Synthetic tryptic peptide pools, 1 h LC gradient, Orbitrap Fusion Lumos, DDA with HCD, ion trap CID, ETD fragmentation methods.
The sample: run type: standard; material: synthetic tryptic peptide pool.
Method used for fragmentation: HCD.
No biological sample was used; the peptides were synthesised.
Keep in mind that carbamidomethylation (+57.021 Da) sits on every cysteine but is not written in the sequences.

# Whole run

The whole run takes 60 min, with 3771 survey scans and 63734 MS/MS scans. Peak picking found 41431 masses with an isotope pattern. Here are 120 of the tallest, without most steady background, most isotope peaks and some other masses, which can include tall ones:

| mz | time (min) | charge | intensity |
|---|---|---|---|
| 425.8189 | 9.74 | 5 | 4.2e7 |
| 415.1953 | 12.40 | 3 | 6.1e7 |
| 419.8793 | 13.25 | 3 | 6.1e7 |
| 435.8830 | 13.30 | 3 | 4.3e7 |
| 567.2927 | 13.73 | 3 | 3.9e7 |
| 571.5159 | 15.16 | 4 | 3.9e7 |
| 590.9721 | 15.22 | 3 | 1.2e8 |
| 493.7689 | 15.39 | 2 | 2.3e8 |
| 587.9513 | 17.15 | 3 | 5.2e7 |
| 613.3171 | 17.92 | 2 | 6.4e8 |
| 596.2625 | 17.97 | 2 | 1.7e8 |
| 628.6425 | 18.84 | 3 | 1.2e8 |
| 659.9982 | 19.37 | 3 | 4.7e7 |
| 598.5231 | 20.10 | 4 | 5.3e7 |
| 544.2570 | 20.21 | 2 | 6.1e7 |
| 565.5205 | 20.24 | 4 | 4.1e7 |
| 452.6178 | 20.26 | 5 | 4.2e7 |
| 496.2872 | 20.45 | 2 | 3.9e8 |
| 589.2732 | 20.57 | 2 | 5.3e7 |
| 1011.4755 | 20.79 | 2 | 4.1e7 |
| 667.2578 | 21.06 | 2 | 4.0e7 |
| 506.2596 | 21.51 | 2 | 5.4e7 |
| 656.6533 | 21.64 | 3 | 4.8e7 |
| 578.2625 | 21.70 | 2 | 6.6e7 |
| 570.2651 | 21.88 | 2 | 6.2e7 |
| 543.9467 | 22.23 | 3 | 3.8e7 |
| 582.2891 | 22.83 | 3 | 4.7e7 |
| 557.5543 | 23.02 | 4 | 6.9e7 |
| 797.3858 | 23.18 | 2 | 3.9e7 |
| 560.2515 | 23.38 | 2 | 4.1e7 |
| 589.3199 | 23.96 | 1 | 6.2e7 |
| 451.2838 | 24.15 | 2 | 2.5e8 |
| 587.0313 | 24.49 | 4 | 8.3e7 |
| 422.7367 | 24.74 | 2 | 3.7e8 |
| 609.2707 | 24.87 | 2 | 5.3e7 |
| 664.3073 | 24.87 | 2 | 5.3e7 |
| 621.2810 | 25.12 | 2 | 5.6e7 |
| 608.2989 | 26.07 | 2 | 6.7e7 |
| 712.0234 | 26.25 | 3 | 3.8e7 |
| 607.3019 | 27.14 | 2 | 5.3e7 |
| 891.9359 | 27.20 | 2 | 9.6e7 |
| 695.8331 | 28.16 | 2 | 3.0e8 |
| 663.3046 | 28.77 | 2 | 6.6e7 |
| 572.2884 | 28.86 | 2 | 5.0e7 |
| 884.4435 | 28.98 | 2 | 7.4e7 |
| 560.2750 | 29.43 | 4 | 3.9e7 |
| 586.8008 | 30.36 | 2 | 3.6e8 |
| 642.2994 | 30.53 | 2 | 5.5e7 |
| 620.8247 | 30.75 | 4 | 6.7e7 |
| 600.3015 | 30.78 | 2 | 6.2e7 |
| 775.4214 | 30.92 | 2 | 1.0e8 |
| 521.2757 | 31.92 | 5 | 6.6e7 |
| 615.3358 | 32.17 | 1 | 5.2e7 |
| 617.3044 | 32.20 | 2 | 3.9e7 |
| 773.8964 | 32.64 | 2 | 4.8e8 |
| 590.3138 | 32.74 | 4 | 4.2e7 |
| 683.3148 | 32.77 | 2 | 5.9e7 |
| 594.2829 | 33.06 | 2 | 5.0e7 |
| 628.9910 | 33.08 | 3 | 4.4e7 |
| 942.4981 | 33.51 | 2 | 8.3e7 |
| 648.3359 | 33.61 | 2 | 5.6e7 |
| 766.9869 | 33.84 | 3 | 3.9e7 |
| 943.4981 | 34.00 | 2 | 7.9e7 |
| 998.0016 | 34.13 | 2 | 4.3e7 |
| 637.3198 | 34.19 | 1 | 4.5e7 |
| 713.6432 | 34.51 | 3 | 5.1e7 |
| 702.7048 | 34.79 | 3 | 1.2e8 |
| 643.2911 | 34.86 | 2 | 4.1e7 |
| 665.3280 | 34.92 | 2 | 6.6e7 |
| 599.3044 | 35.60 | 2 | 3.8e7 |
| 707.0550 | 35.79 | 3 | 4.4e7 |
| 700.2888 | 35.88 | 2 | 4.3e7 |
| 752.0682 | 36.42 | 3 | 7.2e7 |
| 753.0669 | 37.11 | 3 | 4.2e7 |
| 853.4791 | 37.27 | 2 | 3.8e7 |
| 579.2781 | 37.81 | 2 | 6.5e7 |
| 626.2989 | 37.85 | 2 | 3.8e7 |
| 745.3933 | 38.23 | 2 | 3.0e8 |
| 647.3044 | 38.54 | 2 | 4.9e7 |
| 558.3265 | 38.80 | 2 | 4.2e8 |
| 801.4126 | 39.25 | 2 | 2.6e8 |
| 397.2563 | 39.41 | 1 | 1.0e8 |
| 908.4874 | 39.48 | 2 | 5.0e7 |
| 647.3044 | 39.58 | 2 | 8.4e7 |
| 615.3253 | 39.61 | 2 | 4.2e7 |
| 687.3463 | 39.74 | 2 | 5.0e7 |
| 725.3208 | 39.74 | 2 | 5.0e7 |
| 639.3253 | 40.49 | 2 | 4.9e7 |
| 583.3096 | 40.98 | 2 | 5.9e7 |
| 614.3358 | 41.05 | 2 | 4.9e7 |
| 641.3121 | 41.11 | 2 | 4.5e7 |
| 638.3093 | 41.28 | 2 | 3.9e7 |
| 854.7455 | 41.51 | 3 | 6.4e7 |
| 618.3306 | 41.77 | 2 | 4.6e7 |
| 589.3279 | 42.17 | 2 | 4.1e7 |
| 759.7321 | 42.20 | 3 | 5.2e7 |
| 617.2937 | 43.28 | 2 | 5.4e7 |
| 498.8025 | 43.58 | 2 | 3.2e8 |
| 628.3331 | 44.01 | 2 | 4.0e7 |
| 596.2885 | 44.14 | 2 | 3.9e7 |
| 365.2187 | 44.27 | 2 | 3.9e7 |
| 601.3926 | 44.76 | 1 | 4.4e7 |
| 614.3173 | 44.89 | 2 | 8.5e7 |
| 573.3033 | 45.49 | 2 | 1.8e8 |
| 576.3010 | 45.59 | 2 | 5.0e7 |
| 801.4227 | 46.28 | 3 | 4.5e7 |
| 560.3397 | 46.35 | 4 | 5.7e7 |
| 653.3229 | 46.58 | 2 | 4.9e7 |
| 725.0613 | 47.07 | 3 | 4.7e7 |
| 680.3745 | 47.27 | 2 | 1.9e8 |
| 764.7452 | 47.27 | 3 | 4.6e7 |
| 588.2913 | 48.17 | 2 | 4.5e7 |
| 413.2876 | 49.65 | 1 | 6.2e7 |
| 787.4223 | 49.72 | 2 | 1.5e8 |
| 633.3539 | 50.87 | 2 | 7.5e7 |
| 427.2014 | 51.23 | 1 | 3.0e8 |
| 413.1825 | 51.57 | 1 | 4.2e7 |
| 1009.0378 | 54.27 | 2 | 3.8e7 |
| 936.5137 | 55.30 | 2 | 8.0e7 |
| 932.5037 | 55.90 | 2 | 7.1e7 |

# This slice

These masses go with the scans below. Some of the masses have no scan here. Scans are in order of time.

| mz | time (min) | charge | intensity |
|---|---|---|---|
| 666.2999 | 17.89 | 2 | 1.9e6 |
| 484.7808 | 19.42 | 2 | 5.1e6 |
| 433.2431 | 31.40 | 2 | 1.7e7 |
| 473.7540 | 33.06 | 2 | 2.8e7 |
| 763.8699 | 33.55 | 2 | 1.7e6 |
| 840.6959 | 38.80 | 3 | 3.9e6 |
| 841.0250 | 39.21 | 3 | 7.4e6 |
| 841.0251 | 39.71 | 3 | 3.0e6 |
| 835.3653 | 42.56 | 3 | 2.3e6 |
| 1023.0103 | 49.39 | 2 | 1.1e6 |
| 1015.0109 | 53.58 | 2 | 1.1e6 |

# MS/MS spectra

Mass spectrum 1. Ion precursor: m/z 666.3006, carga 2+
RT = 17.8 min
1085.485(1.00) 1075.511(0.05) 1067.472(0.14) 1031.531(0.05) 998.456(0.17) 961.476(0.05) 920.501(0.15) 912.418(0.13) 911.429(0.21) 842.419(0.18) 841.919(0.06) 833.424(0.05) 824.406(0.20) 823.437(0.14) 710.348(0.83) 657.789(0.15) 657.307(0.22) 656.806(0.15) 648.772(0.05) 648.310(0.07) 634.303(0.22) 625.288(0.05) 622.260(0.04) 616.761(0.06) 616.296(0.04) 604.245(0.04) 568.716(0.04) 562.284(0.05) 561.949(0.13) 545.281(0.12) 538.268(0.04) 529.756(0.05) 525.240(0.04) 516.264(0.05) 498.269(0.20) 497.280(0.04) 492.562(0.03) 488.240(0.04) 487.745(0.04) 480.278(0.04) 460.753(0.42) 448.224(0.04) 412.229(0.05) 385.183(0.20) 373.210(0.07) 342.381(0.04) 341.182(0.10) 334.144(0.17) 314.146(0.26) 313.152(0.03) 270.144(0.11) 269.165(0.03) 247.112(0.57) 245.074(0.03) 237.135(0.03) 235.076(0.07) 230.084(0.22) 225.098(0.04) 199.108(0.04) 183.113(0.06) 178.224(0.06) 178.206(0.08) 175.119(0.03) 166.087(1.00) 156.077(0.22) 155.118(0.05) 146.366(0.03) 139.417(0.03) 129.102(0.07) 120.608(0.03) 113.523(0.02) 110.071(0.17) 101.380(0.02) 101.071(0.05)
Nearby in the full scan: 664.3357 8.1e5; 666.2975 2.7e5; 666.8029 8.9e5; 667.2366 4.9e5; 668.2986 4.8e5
Best hit: VM[+15.9949]SSSNPDLAGTH (secure)
Assigned peaks: {"imm. H": 110.071, "y1": 156.077, "b2-CH4SO": 183.113, "internal M[+15.9949]S": 235.076, "b2": 247.112, "b3-CH4SO": 270.144, "y3": 314.146, "b3": 334.144, "y4": 385.183, "y5": 498.269, "b6-H2O": 604.245, "y12^2+": 616.761, "b6": 622.260, "precursor-CH4SO^2+": 634.303, "precursor-NH3^2+": 657.789, "y7": 710.348, "y9": 911.429, "y9 iso1": 912.418, "y10": 998.456, "y11-H2O": 1067.472, "y11": 1085.485}

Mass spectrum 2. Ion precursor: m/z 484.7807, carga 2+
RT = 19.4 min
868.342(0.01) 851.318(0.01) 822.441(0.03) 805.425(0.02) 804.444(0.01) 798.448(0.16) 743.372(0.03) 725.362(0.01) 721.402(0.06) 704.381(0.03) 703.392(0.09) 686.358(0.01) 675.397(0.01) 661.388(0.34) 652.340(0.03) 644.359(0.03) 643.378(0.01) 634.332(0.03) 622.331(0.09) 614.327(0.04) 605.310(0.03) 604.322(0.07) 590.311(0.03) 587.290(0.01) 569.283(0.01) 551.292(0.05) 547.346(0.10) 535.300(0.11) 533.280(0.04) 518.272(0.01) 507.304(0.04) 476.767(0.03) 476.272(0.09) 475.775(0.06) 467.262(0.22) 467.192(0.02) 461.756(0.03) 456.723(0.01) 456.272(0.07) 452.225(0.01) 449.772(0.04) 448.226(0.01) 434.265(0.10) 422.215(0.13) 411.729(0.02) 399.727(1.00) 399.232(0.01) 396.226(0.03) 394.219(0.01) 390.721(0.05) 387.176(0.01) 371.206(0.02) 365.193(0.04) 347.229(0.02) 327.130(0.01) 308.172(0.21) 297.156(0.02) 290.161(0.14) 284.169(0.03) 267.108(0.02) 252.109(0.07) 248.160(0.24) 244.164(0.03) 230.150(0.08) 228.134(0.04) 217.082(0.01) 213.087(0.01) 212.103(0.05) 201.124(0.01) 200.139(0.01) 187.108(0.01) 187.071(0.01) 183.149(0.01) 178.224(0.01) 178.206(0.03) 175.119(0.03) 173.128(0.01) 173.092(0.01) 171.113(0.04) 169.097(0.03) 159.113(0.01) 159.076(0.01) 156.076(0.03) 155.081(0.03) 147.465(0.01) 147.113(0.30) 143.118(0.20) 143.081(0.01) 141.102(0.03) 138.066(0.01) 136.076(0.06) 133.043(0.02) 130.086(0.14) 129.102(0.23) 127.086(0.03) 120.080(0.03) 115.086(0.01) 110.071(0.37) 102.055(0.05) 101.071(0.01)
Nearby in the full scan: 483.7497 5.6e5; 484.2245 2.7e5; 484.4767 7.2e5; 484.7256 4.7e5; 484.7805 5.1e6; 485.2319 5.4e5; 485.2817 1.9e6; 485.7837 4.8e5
Best hit: GLHNISVTK (secure)
Assigned peaks: {"imm. H": 110.071, "y1-H2O": 129.102, "y1-NH3": 130.086, "a2": 143.118, "y1": 147.113, "internal SV-CO": 159.113, "internal SV-H2O": 169.097, "b2": 171.113, "internal IS-CO": 173.128, "internal SV": 187.108, "internal NI-CO": 200.139, "internal IS": 201.124, "internal NI": 228.134, "y2-H2O": 230.150, "y2": 248.160, "internal HN": 252.109, "b3-H2O": 290.161, "b3": 308.172, "y3": 347.229, "internal LHN": 365.193, "y7-H2O^2+": 390.721, "a4": 394.219, "y7^2+": 399.727, "b8^2+": 411.729, "b4": 422.215, "y4": 434.265, "internal HNIS": 452.225, "y8^2+": 456.272, "precursor-H2O^2+": 475.775, "precursor-NH3^2+": 476.272, "precursor-NH3^2+ iso1": 476.767, "a5": 507.304, "b5-NH3": 518.272, "b5": 535.300, "y5": 547.346, "b6-H2O": 604.322, "b6-NH3": 605.310, "b6": 622.331, "y6-H2O": 643.378, "y6-NH3": 644.359, "y6": 661.388, "b7-H2O": 703.392, "b7": 721.402, "y7": 798.448, "b8-H2O": 804.444, "b8-NH3": 805.425, "b8": 822.441}

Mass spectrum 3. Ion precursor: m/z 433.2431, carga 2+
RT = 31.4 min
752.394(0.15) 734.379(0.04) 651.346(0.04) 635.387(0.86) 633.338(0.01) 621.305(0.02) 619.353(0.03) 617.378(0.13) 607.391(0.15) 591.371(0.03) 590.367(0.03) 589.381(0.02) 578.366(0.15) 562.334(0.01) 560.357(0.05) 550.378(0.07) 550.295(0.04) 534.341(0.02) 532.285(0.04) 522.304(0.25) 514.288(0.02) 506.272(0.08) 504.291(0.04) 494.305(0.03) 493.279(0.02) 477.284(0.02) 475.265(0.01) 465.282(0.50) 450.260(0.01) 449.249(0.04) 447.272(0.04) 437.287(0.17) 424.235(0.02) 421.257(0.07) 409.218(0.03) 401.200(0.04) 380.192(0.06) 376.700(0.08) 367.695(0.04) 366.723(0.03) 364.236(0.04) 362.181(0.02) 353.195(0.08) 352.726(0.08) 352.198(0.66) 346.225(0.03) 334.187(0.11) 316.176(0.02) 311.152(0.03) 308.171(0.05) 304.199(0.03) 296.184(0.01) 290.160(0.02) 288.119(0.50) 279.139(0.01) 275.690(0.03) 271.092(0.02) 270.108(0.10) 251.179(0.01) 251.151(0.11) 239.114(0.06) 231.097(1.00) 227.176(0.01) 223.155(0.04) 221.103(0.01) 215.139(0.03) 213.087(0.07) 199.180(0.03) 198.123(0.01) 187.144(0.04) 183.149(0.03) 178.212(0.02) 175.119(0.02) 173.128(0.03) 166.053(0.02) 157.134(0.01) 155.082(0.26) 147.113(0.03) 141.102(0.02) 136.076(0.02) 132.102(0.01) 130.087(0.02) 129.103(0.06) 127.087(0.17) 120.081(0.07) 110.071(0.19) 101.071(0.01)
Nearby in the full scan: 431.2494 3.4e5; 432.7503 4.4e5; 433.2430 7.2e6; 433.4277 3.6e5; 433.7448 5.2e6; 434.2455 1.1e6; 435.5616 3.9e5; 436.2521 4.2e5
Best hit: LTHLLGPD (secure)
Assigned peaks: {"imm. H": 110.071, "internal GP-CO": 127.087, "internal GP": 155.082, "a2": 187.144, "internal LL-CO": 199.180, "y2-H2O": 213.087, "b2": 215.139, "internal TH-H2O": 221.103, "internal HL-CO": 223.155, "internal LL": 227.176, "y2": 231.097, "internal TH": 239.114, "internal HL": 251.151, "y3-H2O": 270.108, "y3": 288.119, "b3-H2O": 334.187, "b3": 352.198, "b3 iso1": 353.195, "internal HLL": 364.236, "b7^2+": 366.723, "y7-H2O^2+": 367.695, "y7^2+": 376.700, "y4": 401.200, "internal HLLG": 421.257, "precursor-H2O^2+": 424.235, "a4": 437.287, "b4-H2O": 447.272, "b4": 465.282, "y5": 514.288, "a5": 550.378, "b5-H2O": 560.357, "b5": 578.366, "a6": 607.391, "b6-H2O": 617.378, "y6-H2O": 633.338, "b6": 635.387, "y6": 651.346, "y7-H2O": 734.379, "y7": 752.394}

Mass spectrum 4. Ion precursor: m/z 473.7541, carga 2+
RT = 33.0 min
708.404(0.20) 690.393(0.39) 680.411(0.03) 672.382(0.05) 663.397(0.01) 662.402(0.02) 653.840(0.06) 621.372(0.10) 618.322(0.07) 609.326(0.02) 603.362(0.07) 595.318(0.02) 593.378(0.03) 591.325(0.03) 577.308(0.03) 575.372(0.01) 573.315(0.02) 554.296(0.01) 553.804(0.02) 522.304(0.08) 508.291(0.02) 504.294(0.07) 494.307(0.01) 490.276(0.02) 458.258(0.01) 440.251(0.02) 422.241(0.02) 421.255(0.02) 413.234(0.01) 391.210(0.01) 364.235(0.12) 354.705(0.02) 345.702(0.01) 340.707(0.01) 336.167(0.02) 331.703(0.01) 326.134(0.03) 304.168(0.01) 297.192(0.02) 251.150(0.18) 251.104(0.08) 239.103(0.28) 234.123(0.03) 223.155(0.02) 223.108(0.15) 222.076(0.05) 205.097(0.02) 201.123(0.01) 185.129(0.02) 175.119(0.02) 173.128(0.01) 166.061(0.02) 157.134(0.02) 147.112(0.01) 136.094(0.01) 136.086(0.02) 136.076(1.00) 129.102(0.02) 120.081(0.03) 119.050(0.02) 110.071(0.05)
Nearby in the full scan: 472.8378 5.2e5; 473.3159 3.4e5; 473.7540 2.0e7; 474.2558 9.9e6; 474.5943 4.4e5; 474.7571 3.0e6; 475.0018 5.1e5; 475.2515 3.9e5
Best hit: LHLGTVSYG (secure)
Assigned peaks: {"imm. H": 110.071, "imm. Y": 136.076, "internal TV-CO": 173.128, "internal TV": 201.123, "internal SY-CO": 223.108, "a2": 223.155, "y2": 239.103, "internal SY": 251.104, "b2": 251.150, "y3": 326.134, "b7-H2O^2+": 345.702, "b7^2+": 354.705, "b3": 364.235, "b4": 421.255, "a5": 494.307, "b5-H2O": 504.294, "b5": 522.304, "a6": 593.378, "b6-H2O": 603.362, "b6": 621.372, "a7": 680.411, "b7-H2O": 690.393, "b7": 708.404}

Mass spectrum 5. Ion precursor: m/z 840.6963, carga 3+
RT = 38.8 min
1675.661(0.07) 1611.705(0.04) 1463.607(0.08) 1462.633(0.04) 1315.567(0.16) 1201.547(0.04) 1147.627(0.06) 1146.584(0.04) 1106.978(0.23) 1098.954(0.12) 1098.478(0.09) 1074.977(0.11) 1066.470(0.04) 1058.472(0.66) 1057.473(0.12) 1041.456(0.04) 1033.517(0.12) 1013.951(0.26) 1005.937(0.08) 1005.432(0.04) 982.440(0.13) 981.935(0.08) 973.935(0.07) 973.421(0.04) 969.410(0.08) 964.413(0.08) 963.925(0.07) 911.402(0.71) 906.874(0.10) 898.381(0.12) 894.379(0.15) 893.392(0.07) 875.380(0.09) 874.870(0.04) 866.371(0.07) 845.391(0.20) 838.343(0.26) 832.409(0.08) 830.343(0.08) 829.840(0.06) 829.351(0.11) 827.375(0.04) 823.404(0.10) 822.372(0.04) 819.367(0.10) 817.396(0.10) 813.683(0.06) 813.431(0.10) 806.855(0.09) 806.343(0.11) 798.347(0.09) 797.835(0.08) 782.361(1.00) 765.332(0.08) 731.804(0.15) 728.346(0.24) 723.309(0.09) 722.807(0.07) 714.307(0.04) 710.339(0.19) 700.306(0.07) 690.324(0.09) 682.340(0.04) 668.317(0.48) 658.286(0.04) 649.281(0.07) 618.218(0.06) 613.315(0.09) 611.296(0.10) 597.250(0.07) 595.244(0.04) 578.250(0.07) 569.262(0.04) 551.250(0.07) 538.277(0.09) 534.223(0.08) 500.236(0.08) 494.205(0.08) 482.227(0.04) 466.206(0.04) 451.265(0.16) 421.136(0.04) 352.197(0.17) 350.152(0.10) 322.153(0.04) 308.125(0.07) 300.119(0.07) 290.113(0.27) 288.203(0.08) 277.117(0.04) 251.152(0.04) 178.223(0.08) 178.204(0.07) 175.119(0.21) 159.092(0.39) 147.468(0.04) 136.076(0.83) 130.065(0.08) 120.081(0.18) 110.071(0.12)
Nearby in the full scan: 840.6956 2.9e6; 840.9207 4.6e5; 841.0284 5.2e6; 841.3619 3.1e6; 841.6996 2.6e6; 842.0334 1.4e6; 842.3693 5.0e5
Best hit: GSYWTLHPDSGNM[+15.9949]FENGCYLR (secure)
Assigned peaks: {"imm. H": 110.071, "imm. F": 120.081, "imm. Y": 136.076, "imm. W": 159.092, "y1": 175.119, "internal LH": 251.152, "internal FE": 277.117, "y2": 288.203, "b3-H2O": 290.113, "internal PDS": 300.119, "b3": 308.125, "internal YW-CO": 322.153, "internal YW": 350.152, "internal TLH": 352.197, "y3": 451.265, "a4": 466.206, "b4": 494.205, "internal WTLH": 538.277, "b5": 595.244, "y4": 611.296, "internal PDSGNM[+15.9949]": 618.218, "b12-H2O^2+": 649.281, "b12^2+": 658.286, "y5": 668.317, "b6-H2O": 690.324, "b13-H2O^2+": 722.807, "b13-H2O^2+ iso1": 723.309, "b13^2+": 731.804, "y6-NH3": 765.332, "y6": 782.361, "y14-CH4SO^2+": 806.343, "y14-CH4SO^2+ iso1": 806.855, "a7": 817.396, "precursor-CH4SO^3+": 819.367, "b7-H2O": 827.375, "y14-NH3^2+": 829.840, "y14-NH3^2+ iso1": 830.343, "y14^2+": 838.343, "b7": 845.391, "y15-CH4SO^2+": 874.870, "y15-CH4SO^2+ iso1": 875.380, "y7-H2O": 893.392, "y7-NH3": 894.379, "y15^2+": 906.874, "y7": 911.402, "y17-CH4SO^2+": 981.935, "y17-CH4SO^2+ iso1": 982.440, "y17-NH3^2+": 1005.432, "y17-NH3^2+ iso1": 1005.937, "y17^2+": 1013.951, "y8-NH3": 1041.456, "b9": 1057.473, "y8": 1058.472, "y18-CH4SO^2+": 1074.977, "y18-NH3^2+": 1098.478, "y18^2+": 1106.978, "b12": 1315.567, "y12": 1463.607, "y14-CH4SO": 1611.705}

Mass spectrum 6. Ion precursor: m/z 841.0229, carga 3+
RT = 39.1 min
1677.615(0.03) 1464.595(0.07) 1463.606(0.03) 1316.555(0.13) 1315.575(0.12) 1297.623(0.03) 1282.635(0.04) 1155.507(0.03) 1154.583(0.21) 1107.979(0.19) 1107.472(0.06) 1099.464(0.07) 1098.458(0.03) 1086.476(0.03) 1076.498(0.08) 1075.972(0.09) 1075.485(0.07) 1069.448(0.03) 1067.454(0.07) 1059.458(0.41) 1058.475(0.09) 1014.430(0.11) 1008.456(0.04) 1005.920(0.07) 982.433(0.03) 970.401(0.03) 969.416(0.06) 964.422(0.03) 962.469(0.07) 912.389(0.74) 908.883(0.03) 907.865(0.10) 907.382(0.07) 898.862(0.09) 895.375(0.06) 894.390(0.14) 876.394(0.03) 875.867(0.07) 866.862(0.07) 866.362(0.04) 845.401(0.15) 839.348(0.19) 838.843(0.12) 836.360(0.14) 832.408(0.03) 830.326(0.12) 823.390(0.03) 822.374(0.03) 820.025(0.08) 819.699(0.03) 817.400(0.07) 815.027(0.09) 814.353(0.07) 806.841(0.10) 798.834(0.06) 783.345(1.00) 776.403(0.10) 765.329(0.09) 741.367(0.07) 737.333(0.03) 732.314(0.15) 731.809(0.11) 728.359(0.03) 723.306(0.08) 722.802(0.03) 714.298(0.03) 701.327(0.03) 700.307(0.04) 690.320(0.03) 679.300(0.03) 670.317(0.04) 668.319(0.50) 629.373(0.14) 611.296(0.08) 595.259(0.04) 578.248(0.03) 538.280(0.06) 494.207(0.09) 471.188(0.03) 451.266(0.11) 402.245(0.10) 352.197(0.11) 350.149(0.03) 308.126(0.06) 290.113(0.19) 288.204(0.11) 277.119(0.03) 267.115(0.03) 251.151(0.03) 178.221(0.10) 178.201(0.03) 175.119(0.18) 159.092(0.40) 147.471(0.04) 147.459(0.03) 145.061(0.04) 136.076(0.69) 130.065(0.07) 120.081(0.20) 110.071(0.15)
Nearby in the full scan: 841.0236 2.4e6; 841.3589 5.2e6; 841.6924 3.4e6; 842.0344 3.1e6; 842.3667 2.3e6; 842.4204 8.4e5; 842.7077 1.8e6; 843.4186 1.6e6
Compared with scan 5, the neutral mass is about 0.98 Da heavier. Recurring here: that scan's b7, b12, b13^2+, y1, y2, y3, y4 and y5. Moved by the same mass, divided by the ion's charge: scan 5's y6 to 783.345, y7 to 912.389, y8 to 1059.458, y12 to 1464.595, y14^2+ to 838.843.
Best hit: GSYWTLHPDSGNM[+15.9949]FEN[+0.9840]GCYLR (secure)
Assigned peaks: {"imm. H": 110.071, "imm. F": 120.081, "imm. Y": 136.076, "b2": 145.061, "imm. W": 159.092, "y1": 175.119, "internal LH": 251.151, "internal FE": 277.119, "y2": 288.204, "b3-H2O": 290.113, "b3": 308.126, "internal YW": 350.149, "internal TLH": 352.197, "y3": 451.266, "internal PDSGN": 471.188, "b4": 494.207, "internal WTLH": 538.280, "b5": 595.259, "y4": 611.296, "y5": 668.319, "b6-H2O": 690.320, "b13-H2O^2+": 722.802, "b13-NH3^2+": 723.306, "b13^2+": 731.809, "b13^2+ iso1": 732.314, "y6": 783.345, "y14-CH4SO^2+": 806.841, "a7": 817.400, "precursor-CH4SO^3+": 819.699, "precursor-CH4SO^3+ iso1": 820.025, "y14-NH3^2+": 830.326, "y14^2+": 838.843, "y14^2+ iso1": 839.348, "b7": 845.401, "y7-H2O": 894.390, "y7-NH3": 895.375, "y15-NH3^2+": 898.862, "y15^2+": 907.382, "y7": 912.389, "y17-CH4SO^2+": 982.433, "y17-NH3^2+": 1005.920, "y17^2+": 1014.430, "y8": 1059.458, "y18-CH4SO^2+": 1075.485, "y18-CH4SO^2+ iso1": 1075.972, "y18-H2O^2+": 1098.458, "y18^2+": 1107.472, "b12": 1315.575, "y12": 1464.595}

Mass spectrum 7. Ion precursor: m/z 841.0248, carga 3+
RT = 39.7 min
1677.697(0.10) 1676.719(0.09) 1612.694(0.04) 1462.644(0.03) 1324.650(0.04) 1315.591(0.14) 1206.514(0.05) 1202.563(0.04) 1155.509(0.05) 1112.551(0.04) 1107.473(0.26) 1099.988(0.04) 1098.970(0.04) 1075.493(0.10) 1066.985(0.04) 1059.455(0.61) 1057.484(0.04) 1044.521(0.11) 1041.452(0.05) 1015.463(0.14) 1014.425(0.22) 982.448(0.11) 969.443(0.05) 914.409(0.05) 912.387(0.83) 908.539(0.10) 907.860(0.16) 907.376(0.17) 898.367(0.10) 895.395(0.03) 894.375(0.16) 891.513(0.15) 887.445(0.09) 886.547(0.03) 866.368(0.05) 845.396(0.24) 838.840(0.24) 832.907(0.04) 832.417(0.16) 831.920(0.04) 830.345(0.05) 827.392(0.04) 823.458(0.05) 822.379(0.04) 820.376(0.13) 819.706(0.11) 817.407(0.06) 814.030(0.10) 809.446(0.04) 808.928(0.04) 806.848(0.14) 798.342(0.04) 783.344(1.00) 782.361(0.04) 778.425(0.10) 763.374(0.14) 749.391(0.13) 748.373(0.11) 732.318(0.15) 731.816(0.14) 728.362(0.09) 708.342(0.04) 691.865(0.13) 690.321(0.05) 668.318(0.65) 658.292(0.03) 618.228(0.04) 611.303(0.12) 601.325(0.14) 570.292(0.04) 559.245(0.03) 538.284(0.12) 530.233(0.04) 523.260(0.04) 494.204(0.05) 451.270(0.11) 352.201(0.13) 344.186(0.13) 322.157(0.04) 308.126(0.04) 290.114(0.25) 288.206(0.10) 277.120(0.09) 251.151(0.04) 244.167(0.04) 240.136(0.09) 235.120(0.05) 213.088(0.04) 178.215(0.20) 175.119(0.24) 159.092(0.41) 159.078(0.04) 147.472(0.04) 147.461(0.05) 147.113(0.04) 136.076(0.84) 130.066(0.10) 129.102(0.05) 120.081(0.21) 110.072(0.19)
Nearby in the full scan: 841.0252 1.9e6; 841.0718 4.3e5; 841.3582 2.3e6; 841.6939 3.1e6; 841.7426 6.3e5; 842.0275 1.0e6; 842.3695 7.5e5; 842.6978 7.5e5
The same precursor as scan 6. Recurring here: scan 6's y5, y6, y7, y8, y14^2+, y15^2+, y17^2+ and y18^2+.
Best hit: GSYWTLHPDSGNM[+15.9949]FEN[+0.9840]GCYLR (secure)
Assigned peaks: {"imm. H": 110.072, "imm. F": 120.081, "imm. Y": 136.076, "imm. W": 159.092, "y1": 175.119, "internal PD": 213.088, "internal HP": 235.120, "internal LH": 251.151, "internal FE": 277.120, "y2": 288.206, "b3-H2O": 290.114, "b3": 308.126, "internal TLH": 352.201, "y3": 451.270, "b4": 494.204, "y8^2+": 530.233, "internal WTLH": 538.284, "y4": 611.303, "internal PDSGNM[+15.9949]": 618.228, "b12^2+": 658.292, "y5": 668.318, "b6-H2O": 690.321, "b6": 708.342, "b13^2+": 731.816, "b13^2+ iso1": 732.318, "y6": 783.344, "y14-CH4SO^2+": 806.848, "a7": 817.407, "precursor-CH4SO^3+": 819.706, "b7-H2O": 827.392, "y14-NH3^2+": 830.345, "y14^2+": 838.840, "b7": 845.396, "y7-H2O": 894.375, "y7-NH3": 895.395, "y15-H2O^2+": 898.367, "y15^2+": 907.376, "y7": 912.387, "y17-CH4SO^2+": 982.448, "y17^2+": 1014.425, "y8-H2O": 1041.452, "b9": 1057.484, "y8": 1059.455, "y18-CH4SO^2+": 1075.493, "y18-NH3^2+": 1098.970, "y18^2+": 1107.473, "y9": 1206.514, "b12": 1315.591, "b13": 1462.644, "y14-CH4SO": 1612.694, "y14": 1676.719, "y14 iso1": 1677.697}

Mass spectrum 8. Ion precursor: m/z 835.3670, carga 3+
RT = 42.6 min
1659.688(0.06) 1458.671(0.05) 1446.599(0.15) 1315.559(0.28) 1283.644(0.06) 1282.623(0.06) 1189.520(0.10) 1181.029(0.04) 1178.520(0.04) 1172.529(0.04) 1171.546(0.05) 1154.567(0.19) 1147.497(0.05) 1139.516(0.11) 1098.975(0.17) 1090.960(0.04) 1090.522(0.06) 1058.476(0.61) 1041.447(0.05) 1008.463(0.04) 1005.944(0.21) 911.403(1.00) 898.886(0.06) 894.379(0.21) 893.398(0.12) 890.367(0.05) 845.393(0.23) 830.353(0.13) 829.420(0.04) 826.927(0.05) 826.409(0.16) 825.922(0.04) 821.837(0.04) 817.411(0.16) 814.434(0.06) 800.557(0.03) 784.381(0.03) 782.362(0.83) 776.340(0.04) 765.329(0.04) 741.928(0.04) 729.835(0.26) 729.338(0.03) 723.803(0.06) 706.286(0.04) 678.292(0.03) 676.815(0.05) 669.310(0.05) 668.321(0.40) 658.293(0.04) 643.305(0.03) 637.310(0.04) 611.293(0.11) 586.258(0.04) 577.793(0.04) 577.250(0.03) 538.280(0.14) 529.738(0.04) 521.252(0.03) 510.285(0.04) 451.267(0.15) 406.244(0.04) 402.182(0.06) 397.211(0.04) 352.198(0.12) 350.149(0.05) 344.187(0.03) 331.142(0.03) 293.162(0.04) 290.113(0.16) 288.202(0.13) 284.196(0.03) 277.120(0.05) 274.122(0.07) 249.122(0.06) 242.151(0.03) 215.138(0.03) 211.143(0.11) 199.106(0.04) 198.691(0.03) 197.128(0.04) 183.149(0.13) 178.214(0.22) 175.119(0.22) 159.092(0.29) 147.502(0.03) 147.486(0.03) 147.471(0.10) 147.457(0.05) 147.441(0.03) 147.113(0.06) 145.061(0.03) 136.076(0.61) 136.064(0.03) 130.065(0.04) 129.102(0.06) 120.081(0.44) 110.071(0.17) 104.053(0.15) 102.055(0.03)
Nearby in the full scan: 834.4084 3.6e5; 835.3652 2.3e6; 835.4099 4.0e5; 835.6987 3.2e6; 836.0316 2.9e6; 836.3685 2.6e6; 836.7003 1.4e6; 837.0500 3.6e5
Against scan 5, this peptide measures about 15.99 Da lighter. Shared peaks include scan 5's y1, y2, y3, y4, y5, y6, y7 and y8. Moved by the same mass, divided by the ion's charge: that scan's b13^2+ to 723.803, y14^2+ to 830.353, y15^2+ to 898.886, y17^2+ to 1005.944, y18^2+ to 1098.975.
Best hit: GSYWTLHPDSGNMFENGCYLR (secure)
Assigned peaks: {"imm. E": 102.055, "imm. M": 104.053, "imm. H": 110.071, "imm. F": 120.081, "imm. Y": 136.076, "b2": 145.061, "imm. W": 159.092, "y1": 175.119, "internal TL-H2O": 197.128, "internal TL": 215.138, "internal FE-CO": 249.122, "internal FE": 277.120, "y2": 288.202, "b3-H2O": 290.113, "internal YW": 350.149, "internal TLH": 352.198, "y3": 451.267, "y8^2+": 529.738, "internal WTLH": 538.280, "b5-H2O": 577.250, "y9-H2O^2+": 586.258, "y4": 611.293, "b12^2+": 658.293, "y5": 668.321, "b13^2+": 723.803, "y6-NH3": 765.329, "y6": 782.362, "y14-NH3^2+": 821.837, "y14^2+": 830.353, "b7": 845.393, "y15-NH3^2+": 890.367, "y7-H2O": 893.398, "y7-NH3": 894.379, "y15^2+": 898.886, "y7": 911.403, "y17^2+": 1005.944, "y8-NH3": 1041.447, "y8": 1058.476, "y18^2+": 1098.975, "y9": 1189.520, "b12": 1315.559, "b13": 1446.599, "y14": 1659.688}

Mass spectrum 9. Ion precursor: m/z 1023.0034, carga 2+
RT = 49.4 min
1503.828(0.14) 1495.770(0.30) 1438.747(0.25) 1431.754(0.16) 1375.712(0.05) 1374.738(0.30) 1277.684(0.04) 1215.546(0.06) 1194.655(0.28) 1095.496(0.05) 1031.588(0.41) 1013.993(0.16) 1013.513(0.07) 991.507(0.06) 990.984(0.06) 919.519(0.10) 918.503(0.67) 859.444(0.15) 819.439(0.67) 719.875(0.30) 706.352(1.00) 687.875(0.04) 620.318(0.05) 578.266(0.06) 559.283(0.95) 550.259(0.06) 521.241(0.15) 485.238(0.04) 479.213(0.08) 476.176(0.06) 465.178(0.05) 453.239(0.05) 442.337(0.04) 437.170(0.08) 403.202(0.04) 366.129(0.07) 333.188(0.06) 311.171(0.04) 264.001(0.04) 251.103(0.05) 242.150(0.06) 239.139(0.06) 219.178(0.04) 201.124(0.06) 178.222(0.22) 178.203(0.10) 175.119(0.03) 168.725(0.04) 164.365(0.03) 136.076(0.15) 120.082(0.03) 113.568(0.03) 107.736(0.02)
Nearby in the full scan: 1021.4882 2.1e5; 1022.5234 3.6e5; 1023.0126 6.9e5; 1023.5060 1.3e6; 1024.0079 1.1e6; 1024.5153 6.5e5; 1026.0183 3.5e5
Best hit: YVDAGTPM[+15.9949]YLVIFPEGTR (secure)
Assigned peaks: {"imm. F": 120.082, "imm. Y": 136.076, "y1": 175.119, "y3": 333.188, "internal PM[+15.9949]YL": 521.241, "y5": 559.283, "internal PM[+15.9949]YLV": 620.318, "y12-CH4SO^2+": 687.875, "y6": 706.352, "y12^2+": 719.875, "y7": 819.439, "y8": 918.503, "y8 iso1": 919.519, "precursor-H2O^2+": 1013.993, "y9": 1031.588, "y10": 1194.655, "y11-CH4SO": 1277.684, "y12-CH4SO": 1374.738, "y12": 1438.747}

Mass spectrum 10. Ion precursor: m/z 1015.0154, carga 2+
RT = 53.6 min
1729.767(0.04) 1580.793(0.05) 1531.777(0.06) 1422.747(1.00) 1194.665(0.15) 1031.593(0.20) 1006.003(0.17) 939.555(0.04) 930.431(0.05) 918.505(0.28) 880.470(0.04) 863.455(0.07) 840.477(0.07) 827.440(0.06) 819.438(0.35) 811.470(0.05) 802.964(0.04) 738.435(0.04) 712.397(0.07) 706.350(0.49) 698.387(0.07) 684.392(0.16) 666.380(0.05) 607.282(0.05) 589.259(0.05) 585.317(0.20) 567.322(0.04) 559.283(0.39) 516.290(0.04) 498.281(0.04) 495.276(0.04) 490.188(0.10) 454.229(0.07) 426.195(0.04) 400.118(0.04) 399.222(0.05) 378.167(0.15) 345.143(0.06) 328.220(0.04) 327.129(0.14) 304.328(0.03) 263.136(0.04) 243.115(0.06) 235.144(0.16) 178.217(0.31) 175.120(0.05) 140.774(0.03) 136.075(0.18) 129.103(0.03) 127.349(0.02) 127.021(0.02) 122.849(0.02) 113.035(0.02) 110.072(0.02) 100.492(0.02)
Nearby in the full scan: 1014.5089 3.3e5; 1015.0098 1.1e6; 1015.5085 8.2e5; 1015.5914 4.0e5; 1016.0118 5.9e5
Relative to scan 9, this peptide measures about 15.98 Da lighter. Recurring here: scan 9's y1, y5, y6, y7, y8, y9 and y10. Moved by the same mass: scan 9's y12 to 1422.747.
Best hit: YVDAGTPMYLVIFPEGTR (probable)
Assigned peaks: {"imm. Y": 136.075, "y1": 175.120, "a2": 235.144, "b2": 263.136, "internal DAGT": 345.143, "b3": 378.167, "y9^2+": 516.290, "y5": 559.283, "b6-H2O": 589.259, "b6": 607.282, "y6": 706.350, "y7": 819.438, "y8": 918.505, "precursor-H2O^2+": 1006.003, "y9": 1031.593, "y10": 1194.665, "y12": 1422.747, "y14": 1580.793}

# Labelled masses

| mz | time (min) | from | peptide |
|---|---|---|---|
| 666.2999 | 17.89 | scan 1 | VM[+15.9949]SSSNPDLAGTH |
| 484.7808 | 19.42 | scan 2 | GLHNISVTK |
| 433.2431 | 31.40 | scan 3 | LTHLLGPD |
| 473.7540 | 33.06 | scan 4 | LHLGTVSYG |
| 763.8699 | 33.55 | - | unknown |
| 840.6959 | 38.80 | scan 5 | GSYWTLHPDSGNM[+15.9949]FENGCYLR |
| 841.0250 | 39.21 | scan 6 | GSYWTLHPDSGNM[+15.9949]FEN[+0.9840]GCYLR |
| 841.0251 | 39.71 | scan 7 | GSYWTLHPDSGNM[+15.9949]FEN[+0.9840]GCYLR |
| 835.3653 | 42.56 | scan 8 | GSYWTLHPDSGNMFENGCYLR |
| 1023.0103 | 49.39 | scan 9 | YVDAGTPM[+15.9949]YLVIFPEGTR |
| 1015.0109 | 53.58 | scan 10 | YVDAGTPMYLVIFPEGTR |